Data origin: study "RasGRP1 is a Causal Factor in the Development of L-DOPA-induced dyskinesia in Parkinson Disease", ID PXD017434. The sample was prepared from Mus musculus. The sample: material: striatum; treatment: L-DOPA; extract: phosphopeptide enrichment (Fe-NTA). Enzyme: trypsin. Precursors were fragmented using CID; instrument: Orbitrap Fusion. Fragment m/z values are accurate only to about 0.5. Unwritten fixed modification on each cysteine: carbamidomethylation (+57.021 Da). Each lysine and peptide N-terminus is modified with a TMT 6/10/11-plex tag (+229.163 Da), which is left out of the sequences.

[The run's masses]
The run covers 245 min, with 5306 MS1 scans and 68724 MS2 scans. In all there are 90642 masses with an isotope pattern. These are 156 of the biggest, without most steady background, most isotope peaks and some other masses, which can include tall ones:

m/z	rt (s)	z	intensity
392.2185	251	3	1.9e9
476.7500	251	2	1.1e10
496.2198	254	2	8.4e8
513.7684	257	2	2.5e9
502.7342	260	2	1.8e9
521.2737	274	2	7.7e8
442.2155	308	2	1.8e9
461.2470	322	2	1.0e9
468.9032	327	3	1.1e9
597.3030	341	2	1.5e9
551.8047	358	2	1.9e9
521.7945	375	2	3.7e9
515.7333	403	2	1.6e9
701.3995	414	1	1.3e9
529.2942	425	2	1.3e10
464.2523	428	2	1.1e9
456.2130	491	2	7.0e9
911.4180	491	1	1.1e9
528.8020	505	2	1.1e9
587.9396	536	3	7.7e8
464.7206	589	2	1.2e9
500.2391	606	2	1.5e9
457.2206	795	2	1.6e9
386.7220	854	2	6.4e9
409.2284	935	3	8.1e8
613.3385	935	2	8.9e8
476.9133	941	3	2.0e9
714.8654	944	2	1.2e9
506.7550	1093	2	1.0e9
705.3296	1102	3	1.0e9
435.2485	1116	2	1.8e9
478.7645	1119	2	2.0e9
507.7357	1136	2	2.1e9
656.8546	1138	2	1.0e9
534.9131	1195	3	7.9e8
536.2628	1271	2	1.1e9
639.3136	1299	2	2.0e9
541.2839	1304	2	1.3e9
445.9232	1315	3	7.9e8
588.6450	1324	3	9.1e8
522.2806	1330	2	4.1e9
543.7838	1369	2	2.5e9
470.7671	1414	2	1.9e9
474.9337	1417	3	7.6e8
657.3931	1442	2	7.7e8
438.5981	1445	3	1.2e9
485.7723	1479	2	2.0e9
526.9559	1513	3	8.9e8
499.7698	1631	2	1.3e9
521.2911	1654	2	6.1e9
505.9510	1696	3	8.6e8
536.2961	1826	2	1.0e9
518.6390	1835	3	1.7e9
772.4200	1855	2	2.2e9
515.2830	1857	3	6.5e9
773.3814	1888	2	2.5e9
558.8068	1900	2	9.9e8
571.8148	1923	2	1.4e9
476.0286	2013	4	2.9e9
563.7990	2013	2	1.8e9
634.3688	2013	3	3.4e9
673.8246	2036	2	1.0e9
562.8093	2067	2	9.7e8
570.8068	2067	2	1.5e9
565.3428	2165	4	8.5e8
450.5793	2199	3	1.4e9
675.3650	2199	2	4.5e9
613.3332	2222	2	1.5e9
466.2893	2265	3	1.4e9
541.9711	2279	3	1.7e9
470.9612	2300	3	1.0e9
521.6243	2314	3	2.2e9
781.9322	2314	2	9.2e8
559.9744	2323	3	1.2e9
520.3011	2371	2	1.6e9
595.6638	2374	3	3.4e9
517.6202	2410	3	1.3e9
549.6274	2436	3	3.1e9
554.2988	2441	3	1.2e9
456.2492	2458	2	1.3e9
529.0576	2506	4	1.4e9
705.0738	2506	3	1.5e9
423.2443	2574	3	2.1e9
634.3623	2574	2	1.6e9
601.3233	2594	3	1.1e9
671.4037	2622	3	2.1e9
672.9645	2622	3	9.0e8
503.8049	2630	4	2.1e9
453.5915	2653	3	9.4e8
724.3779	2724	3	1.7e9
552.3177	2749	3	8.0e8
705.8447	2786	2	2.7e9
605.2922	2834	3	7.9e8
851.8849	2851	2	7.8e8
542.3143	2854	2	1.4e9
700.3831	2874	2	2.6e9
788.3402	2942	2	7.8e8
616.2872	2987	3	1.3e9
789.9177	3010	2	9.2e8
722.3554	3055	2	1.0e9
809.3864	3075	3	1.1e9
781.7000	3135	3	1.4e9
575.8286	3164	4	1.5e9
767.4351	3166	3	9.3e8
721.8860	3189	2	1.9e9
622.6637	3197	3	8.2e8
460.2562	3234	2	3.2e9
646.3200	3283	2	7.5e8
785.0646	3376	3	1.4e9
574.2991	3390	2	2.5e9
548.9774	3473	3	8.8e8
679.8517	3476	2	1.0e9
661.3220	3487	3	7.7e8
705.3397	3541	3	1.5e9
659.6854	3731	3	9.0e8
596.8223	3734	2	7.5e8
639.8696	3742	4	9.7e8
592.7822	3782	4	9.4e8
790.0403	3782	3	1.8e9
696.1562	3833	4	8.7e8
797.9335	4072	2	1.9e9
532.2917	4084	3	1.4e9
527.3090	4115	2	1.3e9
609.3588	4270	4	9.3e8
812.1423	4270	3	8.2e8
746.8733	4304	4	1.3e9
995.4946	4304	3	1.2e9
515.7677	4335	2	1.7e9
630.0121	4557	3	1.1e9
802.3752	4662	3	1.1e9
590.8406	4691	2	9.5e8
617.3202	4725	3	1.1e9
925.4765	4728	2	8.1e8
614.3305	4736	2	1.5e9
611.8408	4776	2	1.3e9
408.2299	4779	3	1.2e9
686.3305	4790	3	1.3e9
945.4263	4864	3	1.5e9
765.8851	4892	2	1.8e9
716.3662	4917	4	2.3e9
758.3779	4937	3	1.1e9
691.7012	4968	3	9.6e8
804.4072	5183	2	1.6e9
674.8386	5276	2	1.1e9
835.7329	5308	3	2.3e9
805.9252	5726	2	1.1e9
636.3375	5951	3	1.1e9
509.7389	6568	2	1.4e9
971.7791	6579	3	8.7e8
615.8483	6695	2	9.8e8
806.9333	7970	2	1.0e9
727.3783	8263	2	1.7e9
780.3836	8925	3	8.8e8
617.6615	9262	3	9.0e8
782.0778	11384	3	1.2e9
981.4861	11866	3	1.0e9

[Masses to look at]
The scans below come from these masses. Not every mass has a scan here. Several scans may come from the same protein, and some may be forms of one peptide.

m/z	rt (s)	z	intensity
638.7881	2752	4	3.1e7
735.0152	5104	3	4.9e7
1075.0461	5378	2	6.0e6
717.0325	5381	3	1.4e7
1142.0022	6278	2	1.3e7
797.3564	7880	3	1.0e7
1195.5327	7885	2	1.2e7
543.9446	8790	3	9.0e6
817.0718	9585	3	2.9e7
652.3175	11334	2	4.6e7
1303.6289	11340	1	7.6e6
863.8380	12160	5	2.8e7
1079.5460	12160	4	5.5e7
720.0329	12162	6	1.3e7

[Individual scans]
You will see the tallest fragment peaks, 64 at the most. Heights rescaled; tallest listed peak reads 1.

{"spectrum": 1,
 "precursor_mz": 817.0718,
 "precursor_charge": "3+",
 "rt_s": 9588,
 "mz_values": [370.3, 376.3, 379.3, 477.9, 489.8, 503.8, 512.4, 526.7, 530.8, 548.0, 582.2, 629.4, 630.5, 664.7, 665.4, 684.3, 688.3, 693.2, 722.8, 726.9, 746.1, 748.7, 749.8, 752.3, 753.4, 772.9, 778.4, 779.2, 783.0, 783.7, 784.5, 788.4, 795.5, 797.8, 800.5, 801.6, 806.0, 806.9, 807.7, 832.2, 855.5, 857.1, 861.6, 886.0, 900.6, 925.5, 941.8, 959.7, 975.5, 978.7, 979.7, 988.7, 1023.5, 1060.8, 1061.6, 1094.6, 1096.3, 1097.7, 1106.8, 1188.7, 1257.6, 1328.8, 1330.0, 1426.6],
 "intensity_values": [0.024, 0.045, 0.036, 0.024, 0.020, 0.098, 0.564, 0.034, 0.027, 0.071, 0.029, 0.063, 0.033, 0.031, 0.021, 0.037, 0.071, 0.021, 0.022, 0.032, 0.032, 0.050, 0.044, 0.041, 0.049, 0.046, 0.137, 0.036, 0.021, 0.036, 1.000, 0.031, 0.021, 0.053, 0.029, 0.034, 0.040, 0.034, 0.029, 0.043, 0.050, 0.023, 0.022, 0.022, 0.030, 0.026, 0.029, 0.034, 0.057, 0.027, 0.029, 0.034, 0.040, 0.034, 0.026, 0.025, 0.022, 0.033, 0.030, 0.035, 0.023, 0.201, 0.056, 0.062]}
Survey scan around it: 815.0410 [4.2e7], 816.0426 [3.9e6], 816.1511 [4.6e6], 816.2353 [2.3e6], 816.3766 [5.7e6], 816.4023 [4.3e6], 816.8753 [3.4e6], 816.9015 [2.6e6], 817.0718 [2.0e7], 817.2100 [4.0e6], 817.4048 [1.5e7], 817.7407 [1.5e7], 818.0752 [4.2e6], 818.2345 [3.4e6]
Fragment matches: 376.3 = y1 +K; 688.3 = y4 +PTN; 855.5 = y5 +S(ph); 1023.5 = y7 +PA; 512.4 = y7^2; 1094.6 = y8 +A; 959.7 = b7; 1060.8 = b8 +T; 1188.7 = b9 +Q; 1426.6 = b11 +S(ph)A; 379.3 = y5-H3PO4^2; 925.5 = y7-H3PO4; 1257.6 = b10-H3PO4; 629.4 = b10-H3PO4^2; 1328.8 = b11-H3PO4; 784.5 = p-H3PO4^3; 1061.6 = b8 isotope; 1330.0 = b11-H3PO4 isotope
Possible identities:
1. ILDTSSLTQS(ph)APAS(ph)PTNK - 0.95
From: Regulatory-associated protein of mTOR (Rptor, Q8K4Q0)

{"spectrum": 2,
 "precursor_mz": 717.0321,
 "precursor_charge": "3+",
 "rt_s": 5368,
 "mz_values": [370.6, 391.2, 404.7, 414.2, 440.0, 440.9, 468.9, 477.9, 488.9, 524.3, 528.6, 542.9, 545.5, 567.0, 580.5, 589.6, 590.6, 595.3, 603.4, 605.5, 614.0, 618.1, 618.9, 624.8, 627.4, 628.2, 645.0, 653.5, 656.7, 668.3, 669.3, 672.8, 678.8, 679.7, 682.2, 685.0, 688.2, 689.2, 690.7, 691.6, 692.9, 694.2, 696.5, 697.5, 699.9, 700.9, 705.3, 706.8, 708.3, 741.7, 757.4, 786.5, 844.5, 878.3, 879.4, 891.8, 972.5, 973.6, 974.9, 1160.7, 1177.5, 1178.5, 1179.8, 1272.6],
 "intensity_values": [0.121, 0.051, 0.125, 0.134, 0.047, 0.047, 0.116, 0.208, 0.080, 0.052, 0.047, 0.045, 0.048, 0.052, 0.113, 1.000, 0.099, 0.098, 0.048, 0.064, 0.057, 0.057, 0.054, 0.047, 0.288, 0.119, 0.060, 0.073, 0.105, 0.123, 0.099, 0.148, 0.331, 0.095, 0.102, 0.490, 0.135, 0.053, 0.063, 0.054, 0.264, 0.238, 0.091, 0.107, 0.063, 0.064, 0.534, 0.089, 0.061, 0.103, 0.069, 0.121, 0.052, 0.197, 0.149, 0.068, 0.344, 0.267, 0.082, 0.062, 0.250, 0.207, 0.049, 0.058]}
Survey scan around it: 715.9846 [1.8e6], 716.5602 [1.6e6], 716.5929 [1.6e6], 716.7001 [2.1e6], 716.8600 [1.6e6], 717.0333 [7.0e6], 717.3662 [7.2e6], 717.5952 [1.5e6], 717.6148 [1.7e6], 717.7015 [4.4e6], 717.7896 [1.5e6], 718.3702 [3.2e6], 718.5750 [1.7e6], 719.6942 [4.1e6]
Fragment matches: 567.0 = y4; 668.3 = y5 +T; 878.3 = y7 +PL; 1177.5 = y10 +PTT; 589.6 = y10^2; 653.5 = y11^2 +Q; 414.2 = b2 +LA; 757.4 = b6; 844.5 = b7 +S; 972.5 = b8 +Q; 741.7 = b13^2; 627.4 = b11-H2O^2; 973.6 = b8 isotope; 1178.5 = y10 isotope
Possible identities:
1. LAGGQTSQPTTPLTS(ph)PQR - 0.90
2. LAGGQTSQPTTPLT(ph)SPQR - 0.05
Localization is not certain.
From: Ubiquitin conjugation factor E4 B (Ube4b, Q9ES00)

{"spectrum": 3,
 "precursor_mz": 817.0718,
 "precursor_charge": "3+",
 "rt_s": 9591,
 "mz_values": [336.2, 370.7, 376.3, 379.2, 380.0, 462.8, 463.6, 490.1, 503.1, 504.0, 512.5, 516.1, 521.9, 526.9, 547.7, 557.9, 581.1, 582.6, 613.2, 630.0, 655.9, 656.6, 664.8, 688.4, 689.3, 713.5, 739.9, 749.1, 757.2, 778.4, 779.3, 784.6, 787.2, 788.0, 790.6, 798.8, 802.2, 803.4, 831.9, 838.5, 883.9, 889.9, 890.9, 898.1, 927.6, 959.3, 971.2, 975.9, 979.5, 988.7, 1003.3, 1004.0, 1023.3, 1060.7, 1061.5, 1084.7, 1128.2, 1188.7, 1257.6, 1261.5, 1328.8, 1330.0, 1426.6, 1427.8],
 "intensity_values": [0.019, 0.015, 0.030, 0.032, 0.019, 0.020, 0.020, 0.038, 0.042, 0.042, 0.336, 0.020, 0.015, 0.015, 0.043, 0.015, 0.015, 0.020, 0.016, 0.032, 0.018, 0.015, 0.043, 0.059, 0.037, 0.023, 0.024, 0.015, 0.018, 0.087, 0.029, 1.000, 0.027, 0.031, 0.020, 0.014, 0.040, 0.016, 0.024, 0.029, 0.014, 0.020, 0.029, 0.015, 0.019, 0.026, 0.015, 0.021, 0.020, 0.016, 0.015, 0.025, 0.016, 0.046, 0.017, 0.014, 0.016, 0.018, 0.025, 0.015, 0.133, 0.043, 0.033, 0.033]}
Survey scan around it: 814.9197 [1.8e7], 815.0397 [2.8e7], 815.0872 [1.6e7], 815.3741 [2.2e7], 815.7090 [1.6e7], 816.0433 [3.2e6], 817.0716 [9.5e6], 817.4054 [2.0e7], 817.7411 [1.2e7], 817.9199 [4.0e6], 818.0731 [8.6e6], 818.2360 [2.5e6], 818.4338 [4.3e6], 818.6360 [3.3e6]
The same precursor as scan 1 and at about the same time. Shared peaks include scan 1's b8, b11, y1, y4 and y7^2.
Fragment matches: 376.3 = y1 +K; 490.1 = y2 +N; 688.4 = y4 +PT; 512.5 = y7^2 +PAS(ph); 547.7 = y8^2 +A; 802.2 = y12^2; 1060.7 = b8; 1426.6 = b11 +QS(ph)A; 379.2 = y5-H3PO4^2; 890.9 = y15-H3PO4^2; 1257.6 = b10-H3PO4; 1328.8 = b11-H3PO4; 664.8 = b11-H3PO4^2; 713.5 = b12-H3PO4^2; 784.6 = p-H3PO4^3; 1061.5 = b8 isotope; 1330.0 = b11-H3PO4 isotope
Possible identities:
1. ILDTSSLTQS(ph)APAS(ph)PTNK - 0.85
From: Regulatory-associated protein of mTOR (Rptor, Q8K4Q0)

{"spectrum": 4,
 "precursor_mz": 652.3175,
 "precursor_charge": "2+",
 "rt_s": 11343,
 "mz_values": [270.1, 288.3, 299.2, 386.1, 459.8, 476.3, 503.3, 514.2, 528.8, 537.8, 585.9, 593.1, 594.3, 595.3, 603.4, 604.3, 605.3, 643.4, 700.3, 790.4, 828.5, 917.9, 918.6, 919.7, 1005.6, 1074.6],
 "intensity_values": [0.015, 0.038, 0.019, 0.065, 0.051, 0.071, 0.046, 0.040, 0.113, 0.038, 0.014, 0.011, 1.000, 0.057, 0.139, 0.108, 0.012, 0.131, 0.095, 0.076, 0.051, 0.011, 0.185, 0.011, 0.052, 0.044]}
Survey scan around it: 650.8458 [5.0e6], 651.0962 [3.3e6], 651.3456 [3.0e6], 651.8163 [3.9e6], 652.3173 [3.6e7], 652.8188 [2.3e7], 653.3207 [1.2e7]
Fragment matches: 299.2 = y2 +S(ph)I; 386.1 = y3 +S; 514.2 = y4 +Q; 700.3 = y5 +W; 828.5 = y6 +Q; 476.3 = b2 +FV; 790.4 = b4 +QW; 918.6 = b5 +Q; 1005.6 = b6 +S; 288.3 = y3-H3PO4; 1074.6 = b7-H3PO4; 603.4 = p-H3PO4^2; 643.4 = p-H2O^2; 919.7 = b5 isotope
Possible identities:
1. FVQWQSS(ph)I - 0.99
From: Protein tweety homolog 1 (Ttyh1, Q9D3A9)

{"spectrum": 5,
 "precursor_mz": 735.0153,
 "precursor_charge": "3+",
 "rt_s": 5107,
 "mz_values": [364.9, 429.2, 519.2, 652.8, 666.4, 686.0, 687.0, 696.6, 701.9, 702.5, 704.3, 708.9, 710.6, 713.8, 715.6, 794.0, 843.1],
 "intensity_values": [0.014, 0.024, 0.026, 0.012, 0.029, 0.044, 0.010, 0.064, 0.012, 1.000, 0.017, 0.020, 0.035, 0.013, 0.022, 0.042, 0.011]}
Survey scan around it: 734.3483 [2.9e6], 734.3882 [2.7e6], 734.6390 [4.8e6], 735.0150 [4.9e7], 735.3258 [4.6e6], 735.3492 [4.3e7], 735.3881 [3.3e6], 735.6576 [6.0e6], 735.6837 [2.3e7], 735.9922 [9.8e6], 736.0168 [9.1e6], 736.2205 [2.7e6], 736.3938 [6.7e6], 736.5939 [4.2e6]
Fragment matches: 429.2 = y5^2; 666.4 = y9^2; 519.2 = b3 +SSD; 710.6 = y4-H2O; 794.0 = y11-H3PO4^2; 702.5 = p-H3PO4^3
Possible identities:
1. SSDWS(ph)SEEEEPVRK - 0.70
2. SSDWSS(ph)EEEEPVRK - 0.15
Localization is not certain.
From: Atlastin-1 (Atl1, Q8BH66)

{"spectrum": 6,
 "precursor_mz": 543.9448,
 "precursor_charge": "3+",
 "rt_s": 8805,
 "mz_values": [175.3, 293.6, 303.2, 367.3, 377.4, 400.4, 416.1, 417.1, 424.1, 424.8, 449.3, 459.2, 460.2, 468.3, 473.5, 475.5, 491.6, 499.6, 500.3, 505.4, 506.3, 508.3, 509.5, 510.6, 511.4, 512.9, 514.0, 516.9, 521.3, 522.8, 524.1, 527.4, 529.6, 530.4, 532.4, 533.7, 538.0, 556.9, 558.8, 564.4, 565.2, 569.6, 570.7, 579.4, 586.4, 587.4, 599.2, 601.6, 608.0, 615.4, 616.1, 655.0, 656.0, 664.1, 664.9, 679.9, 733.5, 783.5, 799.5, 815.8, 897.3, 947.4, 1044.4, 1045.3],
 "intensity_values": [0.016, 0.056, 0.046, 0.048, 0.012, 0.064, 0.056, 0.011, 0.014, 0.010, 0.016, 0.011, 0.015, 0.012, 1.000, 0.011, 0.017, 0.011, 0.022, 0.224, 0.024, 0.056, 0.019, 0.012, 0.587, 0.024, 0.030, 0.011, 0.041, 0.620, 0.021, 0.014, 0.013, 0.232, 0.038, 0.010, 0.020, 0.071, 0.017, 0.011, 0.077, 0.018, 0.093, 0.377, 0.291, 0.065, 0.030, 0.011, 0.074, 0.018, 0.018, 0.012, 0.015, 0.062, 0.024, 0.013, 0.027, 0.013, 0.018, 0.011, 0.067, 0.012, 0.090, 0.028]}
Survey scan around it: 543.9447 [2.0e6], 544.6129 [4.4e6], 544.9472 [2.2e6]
Fragment matches: 303.2 = y2 +QR; 586.4 = y5 +IGI; 293.6 = y5^2; 733.5 = y6 +F; 367.3 = y6^2; 897.3 = b6; 1044.4 = b7 +F; 522.8 = b7^2; 579.4 = b8^2 +I; 608.0 = b9^2 +G; 508.3 = y9-H2O^2; 400.4 = b6-H3PO4^2; 514.0 = b7-H2O^2; 530.4 = b8-H3PO4^2; 570.7 = b8-H2O^2 or b8-NH3^2; 511.4 = p-H3PO4^3; 587.4 = y5 isotope; 1045.3 = b7 isotope
Possible identities:
1. SLS(ph)ADNFIGIQR - 0.60
2. S(ph)LSADNFIGIQR - 0.40
Localization is not certain.
From: Cyclin-Y-like protein 1 (Ccnyl1, D3YUJ3)

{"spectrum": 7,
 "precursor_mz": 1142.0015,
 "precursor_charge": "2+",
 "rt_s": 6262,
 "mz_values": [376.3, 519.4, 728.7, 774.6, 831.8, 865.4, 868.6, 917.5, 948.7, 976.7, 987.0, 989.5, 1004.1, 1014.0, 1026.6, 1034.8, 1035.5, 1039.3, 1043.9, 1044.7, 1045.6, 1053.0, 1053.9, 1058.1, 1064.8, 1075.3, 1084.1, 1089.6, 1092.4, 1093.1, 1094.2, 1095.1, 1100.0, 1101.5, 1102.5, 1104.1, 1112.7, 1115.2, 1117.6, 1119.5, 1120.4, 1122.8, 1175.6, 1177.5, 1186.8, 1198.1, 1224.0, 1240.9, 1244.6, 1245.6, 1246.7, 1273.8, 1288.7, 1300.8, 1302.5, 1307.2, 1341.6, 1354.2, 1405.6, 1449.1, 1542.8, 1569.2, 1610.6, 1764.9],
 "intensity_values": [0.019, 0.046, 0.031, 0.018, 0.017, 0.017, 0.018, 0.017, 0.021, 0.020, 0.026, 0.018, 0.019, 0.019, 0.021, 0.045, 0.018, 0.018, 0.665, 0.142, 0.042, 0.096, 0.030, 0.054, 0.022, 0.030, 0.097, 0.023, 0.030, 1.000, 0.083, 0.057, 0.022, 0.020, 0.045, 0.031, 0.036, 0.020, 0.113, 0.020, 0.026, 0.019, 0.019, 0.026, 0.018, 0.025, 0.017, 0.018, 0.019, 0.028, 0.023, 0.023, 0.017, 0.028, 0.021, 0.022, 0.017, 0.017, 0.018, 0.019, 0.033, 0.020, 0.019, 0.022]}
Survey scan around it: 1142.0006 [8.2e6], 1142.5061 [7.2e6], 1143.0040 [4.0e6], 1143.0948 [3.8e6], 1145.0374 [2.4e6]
Fragment matches: 728.7 = y4; 987.0 = y6 +EE; 1764.9 = y11; 519.4 = b3 +SSD; 774.6 = b5-H3PO4; 1093.1 = p-H3PO4^2
Possible identities:
1. SSDWS(ph)S(ph)EEEEPVRK - 0.75
2. S(ph)S(ph)DWSSEEEEPVRK - 0.10
3. S(ph)SDWSS(ph)EEEEPVRK - 0.05
Localization is not certain.
From: Atlastin-1 (Atl1, Q8BH66)

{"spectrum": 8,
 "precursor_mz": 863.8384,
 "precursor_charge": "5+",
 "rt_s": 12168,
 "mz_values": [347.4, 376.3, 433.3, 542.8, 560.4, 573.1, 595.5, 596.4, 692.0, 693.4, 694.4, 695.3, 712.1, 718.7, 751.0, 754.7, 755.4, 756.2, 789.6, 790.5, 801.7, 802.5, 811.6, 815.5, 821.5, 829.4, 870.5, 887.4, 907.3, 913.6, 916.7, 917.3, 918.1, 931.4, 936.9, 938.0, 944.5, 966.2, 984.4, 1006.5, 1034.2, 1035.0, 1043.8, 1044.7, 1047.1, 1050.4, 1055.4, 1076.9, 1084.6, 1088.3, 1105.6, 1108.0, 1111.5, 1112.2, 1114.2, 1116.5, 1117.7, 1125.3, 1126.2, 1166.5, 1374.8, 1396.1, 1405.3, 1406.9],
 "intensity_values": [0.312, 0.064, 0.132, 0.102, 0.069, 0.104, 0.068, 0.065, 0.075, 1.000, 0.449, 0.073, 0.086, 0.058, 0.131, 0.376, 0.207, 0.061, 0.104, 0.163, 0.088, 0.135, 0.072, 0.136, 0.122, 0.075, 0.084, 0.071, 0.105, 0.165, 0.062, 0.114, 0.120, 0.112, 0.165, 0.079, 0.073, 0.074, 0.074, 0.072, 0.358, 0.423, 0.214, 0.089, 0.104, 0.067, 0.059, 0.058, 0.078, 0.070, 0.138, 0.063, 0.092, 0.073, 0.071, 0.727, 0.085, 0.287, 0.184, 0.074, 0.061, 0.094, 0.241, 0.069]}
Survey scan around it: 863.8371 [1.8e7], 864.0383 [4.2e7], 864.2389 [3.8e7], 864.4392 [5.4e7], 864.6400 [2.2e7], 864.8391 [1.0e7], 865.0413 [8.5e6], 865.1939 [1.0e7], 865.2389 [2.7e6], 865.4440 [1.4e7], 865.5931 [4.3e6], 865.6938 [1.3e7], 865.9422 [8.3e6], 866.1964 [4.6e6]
Fragment matches: 376.3 = y1 +K; 433.3 = y2 +G; 693.4 = y4 +PY; 347.4 = y4^2; 821.5 = y5 +Q; 984.4 = y6 +Y; 754.7 = y11^2; 1034.2 = y16^2; 887.4 = b5; 944.5 = b6 +G; 573.1 = b8^2 +VT; 1035.0 = b14^2; 870.5 = b5-NH3; 694.4 = y4 isotope
Possible identities:
1. ENIWDGVTTKTFCGT(ph)PDYIAPEIIAYQPYGK - 0.30
2. ENIWDGVTTKT(ph)FCGTPDYIAPEIIAYQPYGK - 0.30
3. ENIWDGVTT(ph)KTFCGTPDYIAPEIIAYQPYGK - 0.20
4. ENIWDGVT(ph)TKTFCGTPDYIAPEIIAYQPYGK - 0.20
Localization is not certain.
From: Protein kinase C beta type (Prkcb, P68404)

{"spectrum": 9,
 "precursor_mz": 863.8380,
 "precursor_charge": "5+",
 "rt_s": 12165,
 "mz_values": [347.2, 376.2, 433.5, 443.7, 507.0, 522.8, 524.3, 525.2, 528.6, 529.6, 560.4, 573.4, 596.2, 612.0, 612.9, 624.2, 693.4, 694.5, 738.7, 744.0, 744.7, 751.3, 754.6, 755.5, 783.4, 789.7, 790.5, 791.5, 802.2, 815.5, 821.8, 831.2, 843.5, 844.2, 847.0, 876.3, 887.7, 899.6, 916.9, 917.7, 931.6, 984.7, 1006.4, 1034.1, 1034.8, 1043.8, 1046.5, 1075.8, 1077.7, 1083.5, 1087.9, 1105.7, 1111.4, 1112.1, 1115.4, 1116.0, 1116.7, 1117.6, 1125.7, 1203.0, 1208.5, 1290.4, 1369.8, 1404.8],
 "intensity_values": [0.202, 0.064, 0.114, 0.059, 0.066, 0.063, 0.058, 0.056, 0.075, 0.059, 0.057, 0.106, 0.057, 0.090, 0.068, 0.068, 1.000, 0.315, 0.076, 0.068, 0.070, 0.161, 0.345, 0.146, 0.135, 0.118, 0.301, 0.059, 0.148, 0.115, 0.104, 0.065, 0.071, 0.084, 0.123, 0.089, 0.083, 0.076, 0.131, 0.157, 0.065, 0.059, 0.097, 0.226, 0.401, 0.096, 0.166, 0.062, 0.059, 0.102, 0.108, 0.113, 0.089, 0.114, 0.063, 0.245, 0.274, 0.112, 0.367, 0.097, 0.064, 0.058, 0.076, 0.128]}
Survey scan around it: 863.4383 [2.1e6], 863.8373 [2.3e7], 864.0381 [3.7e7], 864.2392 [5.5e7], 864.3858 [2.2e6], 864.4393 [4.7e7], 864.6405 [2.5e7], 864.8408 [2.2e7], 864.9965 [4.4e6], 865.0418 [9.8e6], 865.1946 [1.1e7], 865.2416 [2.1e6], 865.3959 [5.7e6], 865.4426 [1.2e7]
Fragment matches: 376.2 = y1 +K; 433.5 = y2 +G; 596.2 = y3 +Y; 693.4 = y4 +P; 347.2 = y4^2; 984.7 = y6 +YQ; 528.6 = y7^2 +A; 754.6 = y11^2; 1034.1 = y16^2; 802.2 = b10^2; 1046.5 = b13^2 +T(ph)FC; 1404.8 = b20^2; 843.5 = b11-H3PO4^2; 916.9 = b12-H3PO4^2; 1116.0 = b15-H2O^2; 694.5 = y4 isotope
Possible identities:
1. ENIWDGVTTKT(ph)FCGTPDYIAPEIIAYQPYGK - 0.30
2. ENIWDGVTT(ph)KTFCGTPDYIAPEIIAYQPYGK - 0.25
3. ENIWDGVT(ph)TKTFCGTPDYIAPEIIAYQPYGK - 0.25
4. ENIWDGVTTKTFCGT(ph)PDYIAPEIIAYQPYGK - 0.15
Localization is not certain.
From: Protein kinase C beta type (Prkcb, P68404)

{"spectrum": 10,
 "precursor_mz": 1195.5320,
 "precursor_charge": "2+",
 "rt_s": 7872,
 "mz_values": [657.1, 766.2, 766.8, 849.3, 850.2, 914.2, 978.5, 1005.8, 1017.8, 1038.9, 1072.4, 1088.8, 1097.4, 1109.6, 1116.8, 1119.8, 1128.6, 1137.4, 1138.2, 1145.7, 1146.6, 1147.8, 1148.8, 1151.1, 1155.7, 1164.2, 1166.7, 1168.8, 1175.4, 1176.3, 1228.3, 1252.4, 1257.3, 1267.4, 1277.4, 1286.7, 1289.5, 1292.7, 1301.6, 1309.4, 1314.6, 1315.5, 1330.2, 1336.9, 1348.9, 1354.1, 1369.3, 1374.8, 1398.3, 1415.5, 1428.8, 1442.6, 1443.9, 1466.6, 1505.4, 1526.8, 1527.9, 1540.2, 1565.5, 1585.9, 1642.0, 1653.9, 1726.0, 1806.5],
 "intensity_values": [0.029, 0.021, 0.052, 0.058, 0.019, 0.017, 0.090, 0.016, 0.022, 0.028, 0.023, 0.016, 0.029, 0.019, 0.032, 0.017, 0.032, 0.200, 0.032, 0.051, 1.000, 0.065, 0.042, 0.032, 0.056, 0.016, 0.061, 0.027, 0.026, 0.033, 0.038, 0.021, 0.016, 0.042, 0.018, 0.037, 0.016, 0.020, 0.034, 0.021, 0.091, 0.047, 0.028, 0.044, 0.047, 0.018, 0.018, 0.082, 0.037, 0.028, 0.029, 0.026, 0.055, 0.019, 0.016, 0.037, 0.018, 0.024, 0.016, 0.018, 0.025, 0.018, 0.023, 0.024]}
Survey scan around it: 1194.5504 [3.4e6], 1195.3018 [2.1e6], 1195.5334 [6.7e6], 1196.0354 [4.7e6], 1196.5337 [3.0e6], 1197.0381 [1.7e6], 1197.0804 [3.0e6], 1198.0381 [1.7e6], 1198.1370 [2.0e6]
Fragment matches: 1314.6 = y11; 1443.9 = y12 +E; 1526.8 = y13-H3PO4; 1642.0 = y14-H3PO4; 849.3 = b6-H3PO4; 978.5 = b7-H3PO4; 1155.7 = b8-H2O; 1145.7 = a8; 1146.6 = p-H3PO4^2; 850.2 = b6-H3PO4 isotope; 1315.5 = y11 isotope; 1527.9 = y13-H3PO4 isotope
Possible identities:
1. NSGYDT(ph)EPEIIEETNVDR - 0.90
From: RIKEN cDNA D430041D05 gene (D430041D05Rik, A0A2R8VKG2)

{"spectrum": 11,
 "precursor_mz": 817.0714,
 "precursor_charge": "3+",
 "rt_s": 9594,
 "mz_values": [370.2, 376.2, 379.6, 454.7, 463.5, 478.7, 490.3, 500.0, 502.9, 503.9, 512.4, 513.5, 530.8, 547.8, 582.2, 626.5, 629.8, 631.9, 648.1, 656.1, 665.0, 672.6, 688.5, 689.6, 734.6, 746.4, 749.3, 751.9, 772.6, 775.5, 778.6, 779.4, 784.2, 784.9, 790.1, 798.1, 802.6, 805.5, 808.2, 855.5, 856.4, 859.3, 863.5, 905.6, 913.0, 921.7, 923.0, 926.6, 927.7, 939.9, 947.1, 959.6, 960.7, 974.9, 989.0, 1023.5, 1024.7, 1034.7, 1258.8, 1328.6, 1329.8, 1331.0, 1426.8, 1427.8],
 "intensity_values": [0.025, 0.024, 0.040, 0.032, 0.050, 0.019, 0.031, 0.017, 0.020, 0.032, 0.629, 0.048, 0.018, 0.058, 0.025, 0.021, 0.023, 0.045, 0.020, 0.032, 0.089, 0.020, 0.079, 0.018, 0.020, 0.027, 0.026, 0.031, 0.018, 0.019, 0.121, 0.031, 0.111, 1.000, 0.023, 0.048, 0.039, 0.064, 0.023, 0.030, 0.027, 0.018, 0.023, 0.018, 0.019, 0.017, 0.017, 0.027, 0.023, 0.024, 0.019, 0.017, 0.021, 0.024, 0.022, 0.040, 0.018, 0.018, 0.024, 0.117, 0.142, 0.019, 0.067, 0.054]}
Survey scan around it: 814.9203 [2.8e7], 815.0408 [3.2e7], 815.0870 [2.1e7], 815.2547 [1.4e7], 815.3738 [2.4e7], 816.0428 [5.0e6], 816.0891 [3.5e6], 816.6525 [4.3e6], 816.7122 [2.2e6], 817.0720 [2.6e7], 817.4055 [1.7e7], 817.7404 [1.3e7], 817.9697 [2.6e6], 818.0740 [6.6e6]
The same precursor as scan 1 and at about the same time. Shared peaks include scan 1's b11, y1, y4, y5, y7 and y7^2.
Fragment matches: 376.2 = y1 +K; 490.3 = y2 +N; 688.5 = y4 +PT; 855.5 = y5 +S(ph); 926.6 = y6 +A; 1023.5 = y7 +P; 512.4 = y7^2; 547.8 = y8^2 +A; 802.6 = y12^2; 939.9 = y15^2 +TSS; 672.6 = b4; 1426.8 = b11; 798.1 = b13^2 +PA; 463.5 = y7-H3PO4^2; 582.2 = y9-H3PO4^2; 1328.6 = b11-H3PO4; 665.0 = b11-H3PO4^2; 689.6 = y4 isotope; 1024.7 = y7 isotope; 1427.8 = b11 isotope
Possible identities:
1. ILDTSSLTQS(ph)APAS(ph)PTNK - 0.80
2. ILDTSSLT(ph)QSAPAS(ph)PTNK - 0.10
Localization is not certain.
From: Regulatory-associated protein of mTOR (Rptor, Q8K4Q0)

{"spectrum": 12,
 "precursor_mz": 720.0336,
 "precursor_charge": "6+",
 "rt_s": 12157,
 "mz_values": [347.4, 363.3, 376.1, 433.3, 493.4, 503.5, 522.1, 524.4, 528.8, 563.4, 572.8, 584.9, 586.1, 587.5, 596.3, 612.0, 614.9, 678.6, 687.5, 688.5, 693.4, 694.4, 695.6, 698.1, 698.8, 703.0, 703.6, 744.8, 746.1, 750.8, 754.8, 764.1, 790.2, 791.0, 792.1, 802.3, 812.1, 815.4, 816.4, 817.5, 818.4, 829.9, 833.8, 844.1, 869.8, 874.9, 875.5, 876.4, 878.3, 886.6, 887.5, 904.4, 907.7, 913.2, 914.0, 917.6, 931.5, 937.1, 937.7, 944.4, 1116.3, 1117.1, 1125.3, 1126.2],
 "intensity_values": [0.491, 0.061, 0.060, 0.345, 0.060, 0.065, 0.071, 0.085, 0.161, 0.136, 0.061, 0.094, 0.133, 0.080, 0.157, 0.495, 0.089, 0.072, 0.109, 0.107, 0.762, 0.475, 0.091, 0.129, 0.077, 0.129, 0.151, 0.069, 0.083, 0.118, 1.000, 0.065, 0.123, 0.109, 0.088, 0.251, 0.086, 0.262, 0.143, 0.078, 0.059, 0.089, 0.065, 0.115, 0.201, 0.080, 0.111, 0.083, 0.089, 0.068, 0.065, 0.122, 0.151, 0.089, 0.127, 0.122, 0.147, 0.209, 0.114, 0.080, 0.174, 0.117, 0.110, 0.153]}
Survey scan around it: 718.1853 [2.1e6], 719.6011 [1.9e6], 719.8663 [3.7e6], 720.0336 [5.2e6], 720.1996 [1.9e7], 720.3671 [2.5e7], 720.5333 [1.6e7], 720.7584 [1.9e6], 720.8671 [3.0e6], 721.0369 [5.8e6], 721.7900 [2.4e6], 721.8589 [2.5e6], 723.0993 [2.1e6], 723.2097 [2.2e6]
Fragment matches: 376.1 = y1 +K; 433.3 = y2 +G; 596.3 = y3 +Y; 693.4 = y4 +P; 347.4 = y4^2; 584.9 = y8^2; 754.8 = y11^2 +PEI; 790.2 = y12^2 +A; 944.4 = b6; 802.3 = b10^2
Possible identities:
1. ENIWDGVTTKTFCGT(ph)PDYIAPEIIAYQPYGK - 0.55
2. ENIWDGVTTKT(ph)FCGTPDYIAPEIIAYQPYGK - 0.10
3. ENIWDGVTT(ph)KTFCGTPDYIAPEIIAYQPYGK - 0.10
4. ENIWDGVTTKTFCGTPDY(ph)IAPEIIAYQPYGK - 0.05
Localization is not certain.
From: Protein kinase C beta type (Prkcb, P68404), if the peptide is right

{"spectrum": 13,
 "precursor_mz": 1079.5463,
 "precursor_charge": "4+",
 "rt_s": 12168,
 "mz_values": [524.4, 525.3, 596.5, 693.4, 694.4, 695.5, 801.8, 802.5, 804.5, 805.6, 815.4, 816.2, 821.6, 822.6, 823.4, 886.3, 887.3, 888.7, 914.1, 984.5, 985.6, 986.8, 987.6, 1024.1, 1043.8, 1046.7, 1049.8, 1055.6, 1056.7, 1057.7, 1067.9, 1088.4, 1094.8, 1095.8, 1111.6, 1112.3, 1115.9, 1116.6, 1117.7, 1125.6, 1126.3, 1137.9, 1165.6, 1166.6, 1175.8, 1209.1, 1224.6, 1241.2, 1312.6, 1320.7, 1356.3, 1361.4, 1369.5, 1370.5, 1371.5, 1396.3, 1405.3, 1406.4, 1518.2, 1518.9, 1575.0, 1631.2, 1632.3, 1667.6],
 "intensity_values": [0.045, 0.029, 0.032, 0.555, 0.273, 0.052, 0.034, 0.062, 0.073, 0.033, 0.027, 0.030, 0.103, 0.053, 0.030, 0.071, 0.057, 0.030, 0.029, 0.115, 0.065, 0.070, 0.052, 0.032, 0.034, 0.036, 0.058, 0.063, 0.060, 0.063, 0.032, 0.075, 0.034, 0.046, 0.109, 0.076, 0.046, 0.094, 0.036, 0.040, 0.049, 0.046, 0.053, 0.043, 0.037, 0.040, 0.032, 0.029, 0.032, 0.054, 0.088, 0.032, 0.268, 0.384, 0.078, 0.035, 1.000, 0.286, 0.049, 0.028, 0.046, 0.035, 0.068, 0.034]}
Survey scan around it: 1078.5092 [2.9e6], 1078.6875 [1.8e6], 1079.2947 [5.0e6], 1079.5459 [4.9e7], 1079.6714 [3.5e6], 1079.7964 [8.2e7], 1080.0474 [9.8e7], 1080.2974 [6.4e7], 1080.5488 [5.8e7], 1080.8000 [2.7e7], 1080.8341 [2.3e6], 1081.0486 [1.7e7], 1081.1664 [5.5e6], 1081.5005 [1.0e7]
Fragment matches: 596.5 = y3 +YGK; 693.4 = y4 +P; 821.6 = y5 +Q; 984.5 = y6 +Y; 1055.6 = y7 +A; 1312.6 = b18^2; 1369.5 = b19^2 +I; 694.4 = y4 isotope; 822.6 = y5 isotope
Possible identities:
1. ENIWDGVTTKTFCGT(ph)PDYIAPEIIAYQPYGK - 0.60
2. ENIWDGVTTKT(ph)FCGTPDYIAPEIIAYQPYGK - 0.10
3. ENIWDGVT(ph)TKTFCGTPDYIAPEIIAYQPYGK - 0.05
4. ENIWDGVTTKTFCGTPDY(ph)IAPEIIAYQPYGK - 0.05
Localization is not certain.
From: Protein kinase C beta type (Prkcb, P68404)

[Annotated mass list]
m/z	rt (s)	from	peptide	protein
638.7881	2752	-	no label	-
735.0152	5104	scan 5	SSDWS(ph)SEEEEPVRK (site uncertain)	Atl1
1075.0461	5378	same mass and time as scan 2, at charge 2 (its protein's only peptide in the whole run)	LAGGQTSQPTTPLTS(ph)PQR (site uncertain)	Ube4b (rests on one peptide)
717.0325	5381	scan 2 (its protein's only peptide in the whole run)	LAGGQTSQPTTPLTS(ph)PQR (site uncertain)	Ube4b (rests on one peptide)
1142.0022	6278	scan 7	SSDWS(ph)S(ph)EEEEPVRK (site uncertain)	Atl1
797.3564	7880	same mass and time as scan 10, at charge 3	NSGYDT(ph)EPEIIEETNVDR	RIKEN cDNA D430041D05 gene (A0A2R8VKG2)
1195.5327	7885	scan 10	NSGYDT(ph)EPEIIEETNVDR	RIKEN cDNA D430041D05 gene (A0A2R8VKG2)
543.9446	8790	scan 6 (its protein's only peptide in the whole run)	SLS(ph)ADNFIGIQR (site uncertain)	Ccnyl1 (rests on one peptide)
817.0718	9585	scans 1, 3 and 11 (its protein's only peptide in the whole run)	ILDTSSLTQS(ph)APAS(ph)PTNK	Rptor (rests on one peptide)
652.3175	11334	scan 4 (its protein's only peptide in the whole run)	FVQWQSS(ph)I	Ttyh1 (rests on one peptide)
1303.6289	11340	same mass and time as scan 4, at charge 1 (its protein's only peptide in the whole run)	FVQWQSS(ph)I	Ttyh1 (rests on one peptide)
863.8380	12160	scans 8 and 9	ENIWDGVTTKT(ph)FCGTPDYIAPEIIAYQPYGK (site uncertain)	Prkcb
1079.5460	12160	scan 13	ENIWDGVTTKTFCGT(ph)PDYIAPEIIAYQPYGK (site uncertain)	Prkcb
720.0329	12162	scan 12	ENIWDGVTTKTFCGT(ph)PDYIAPEIIAYQPYGK (uncertain)	Prkcb, if the peptide is right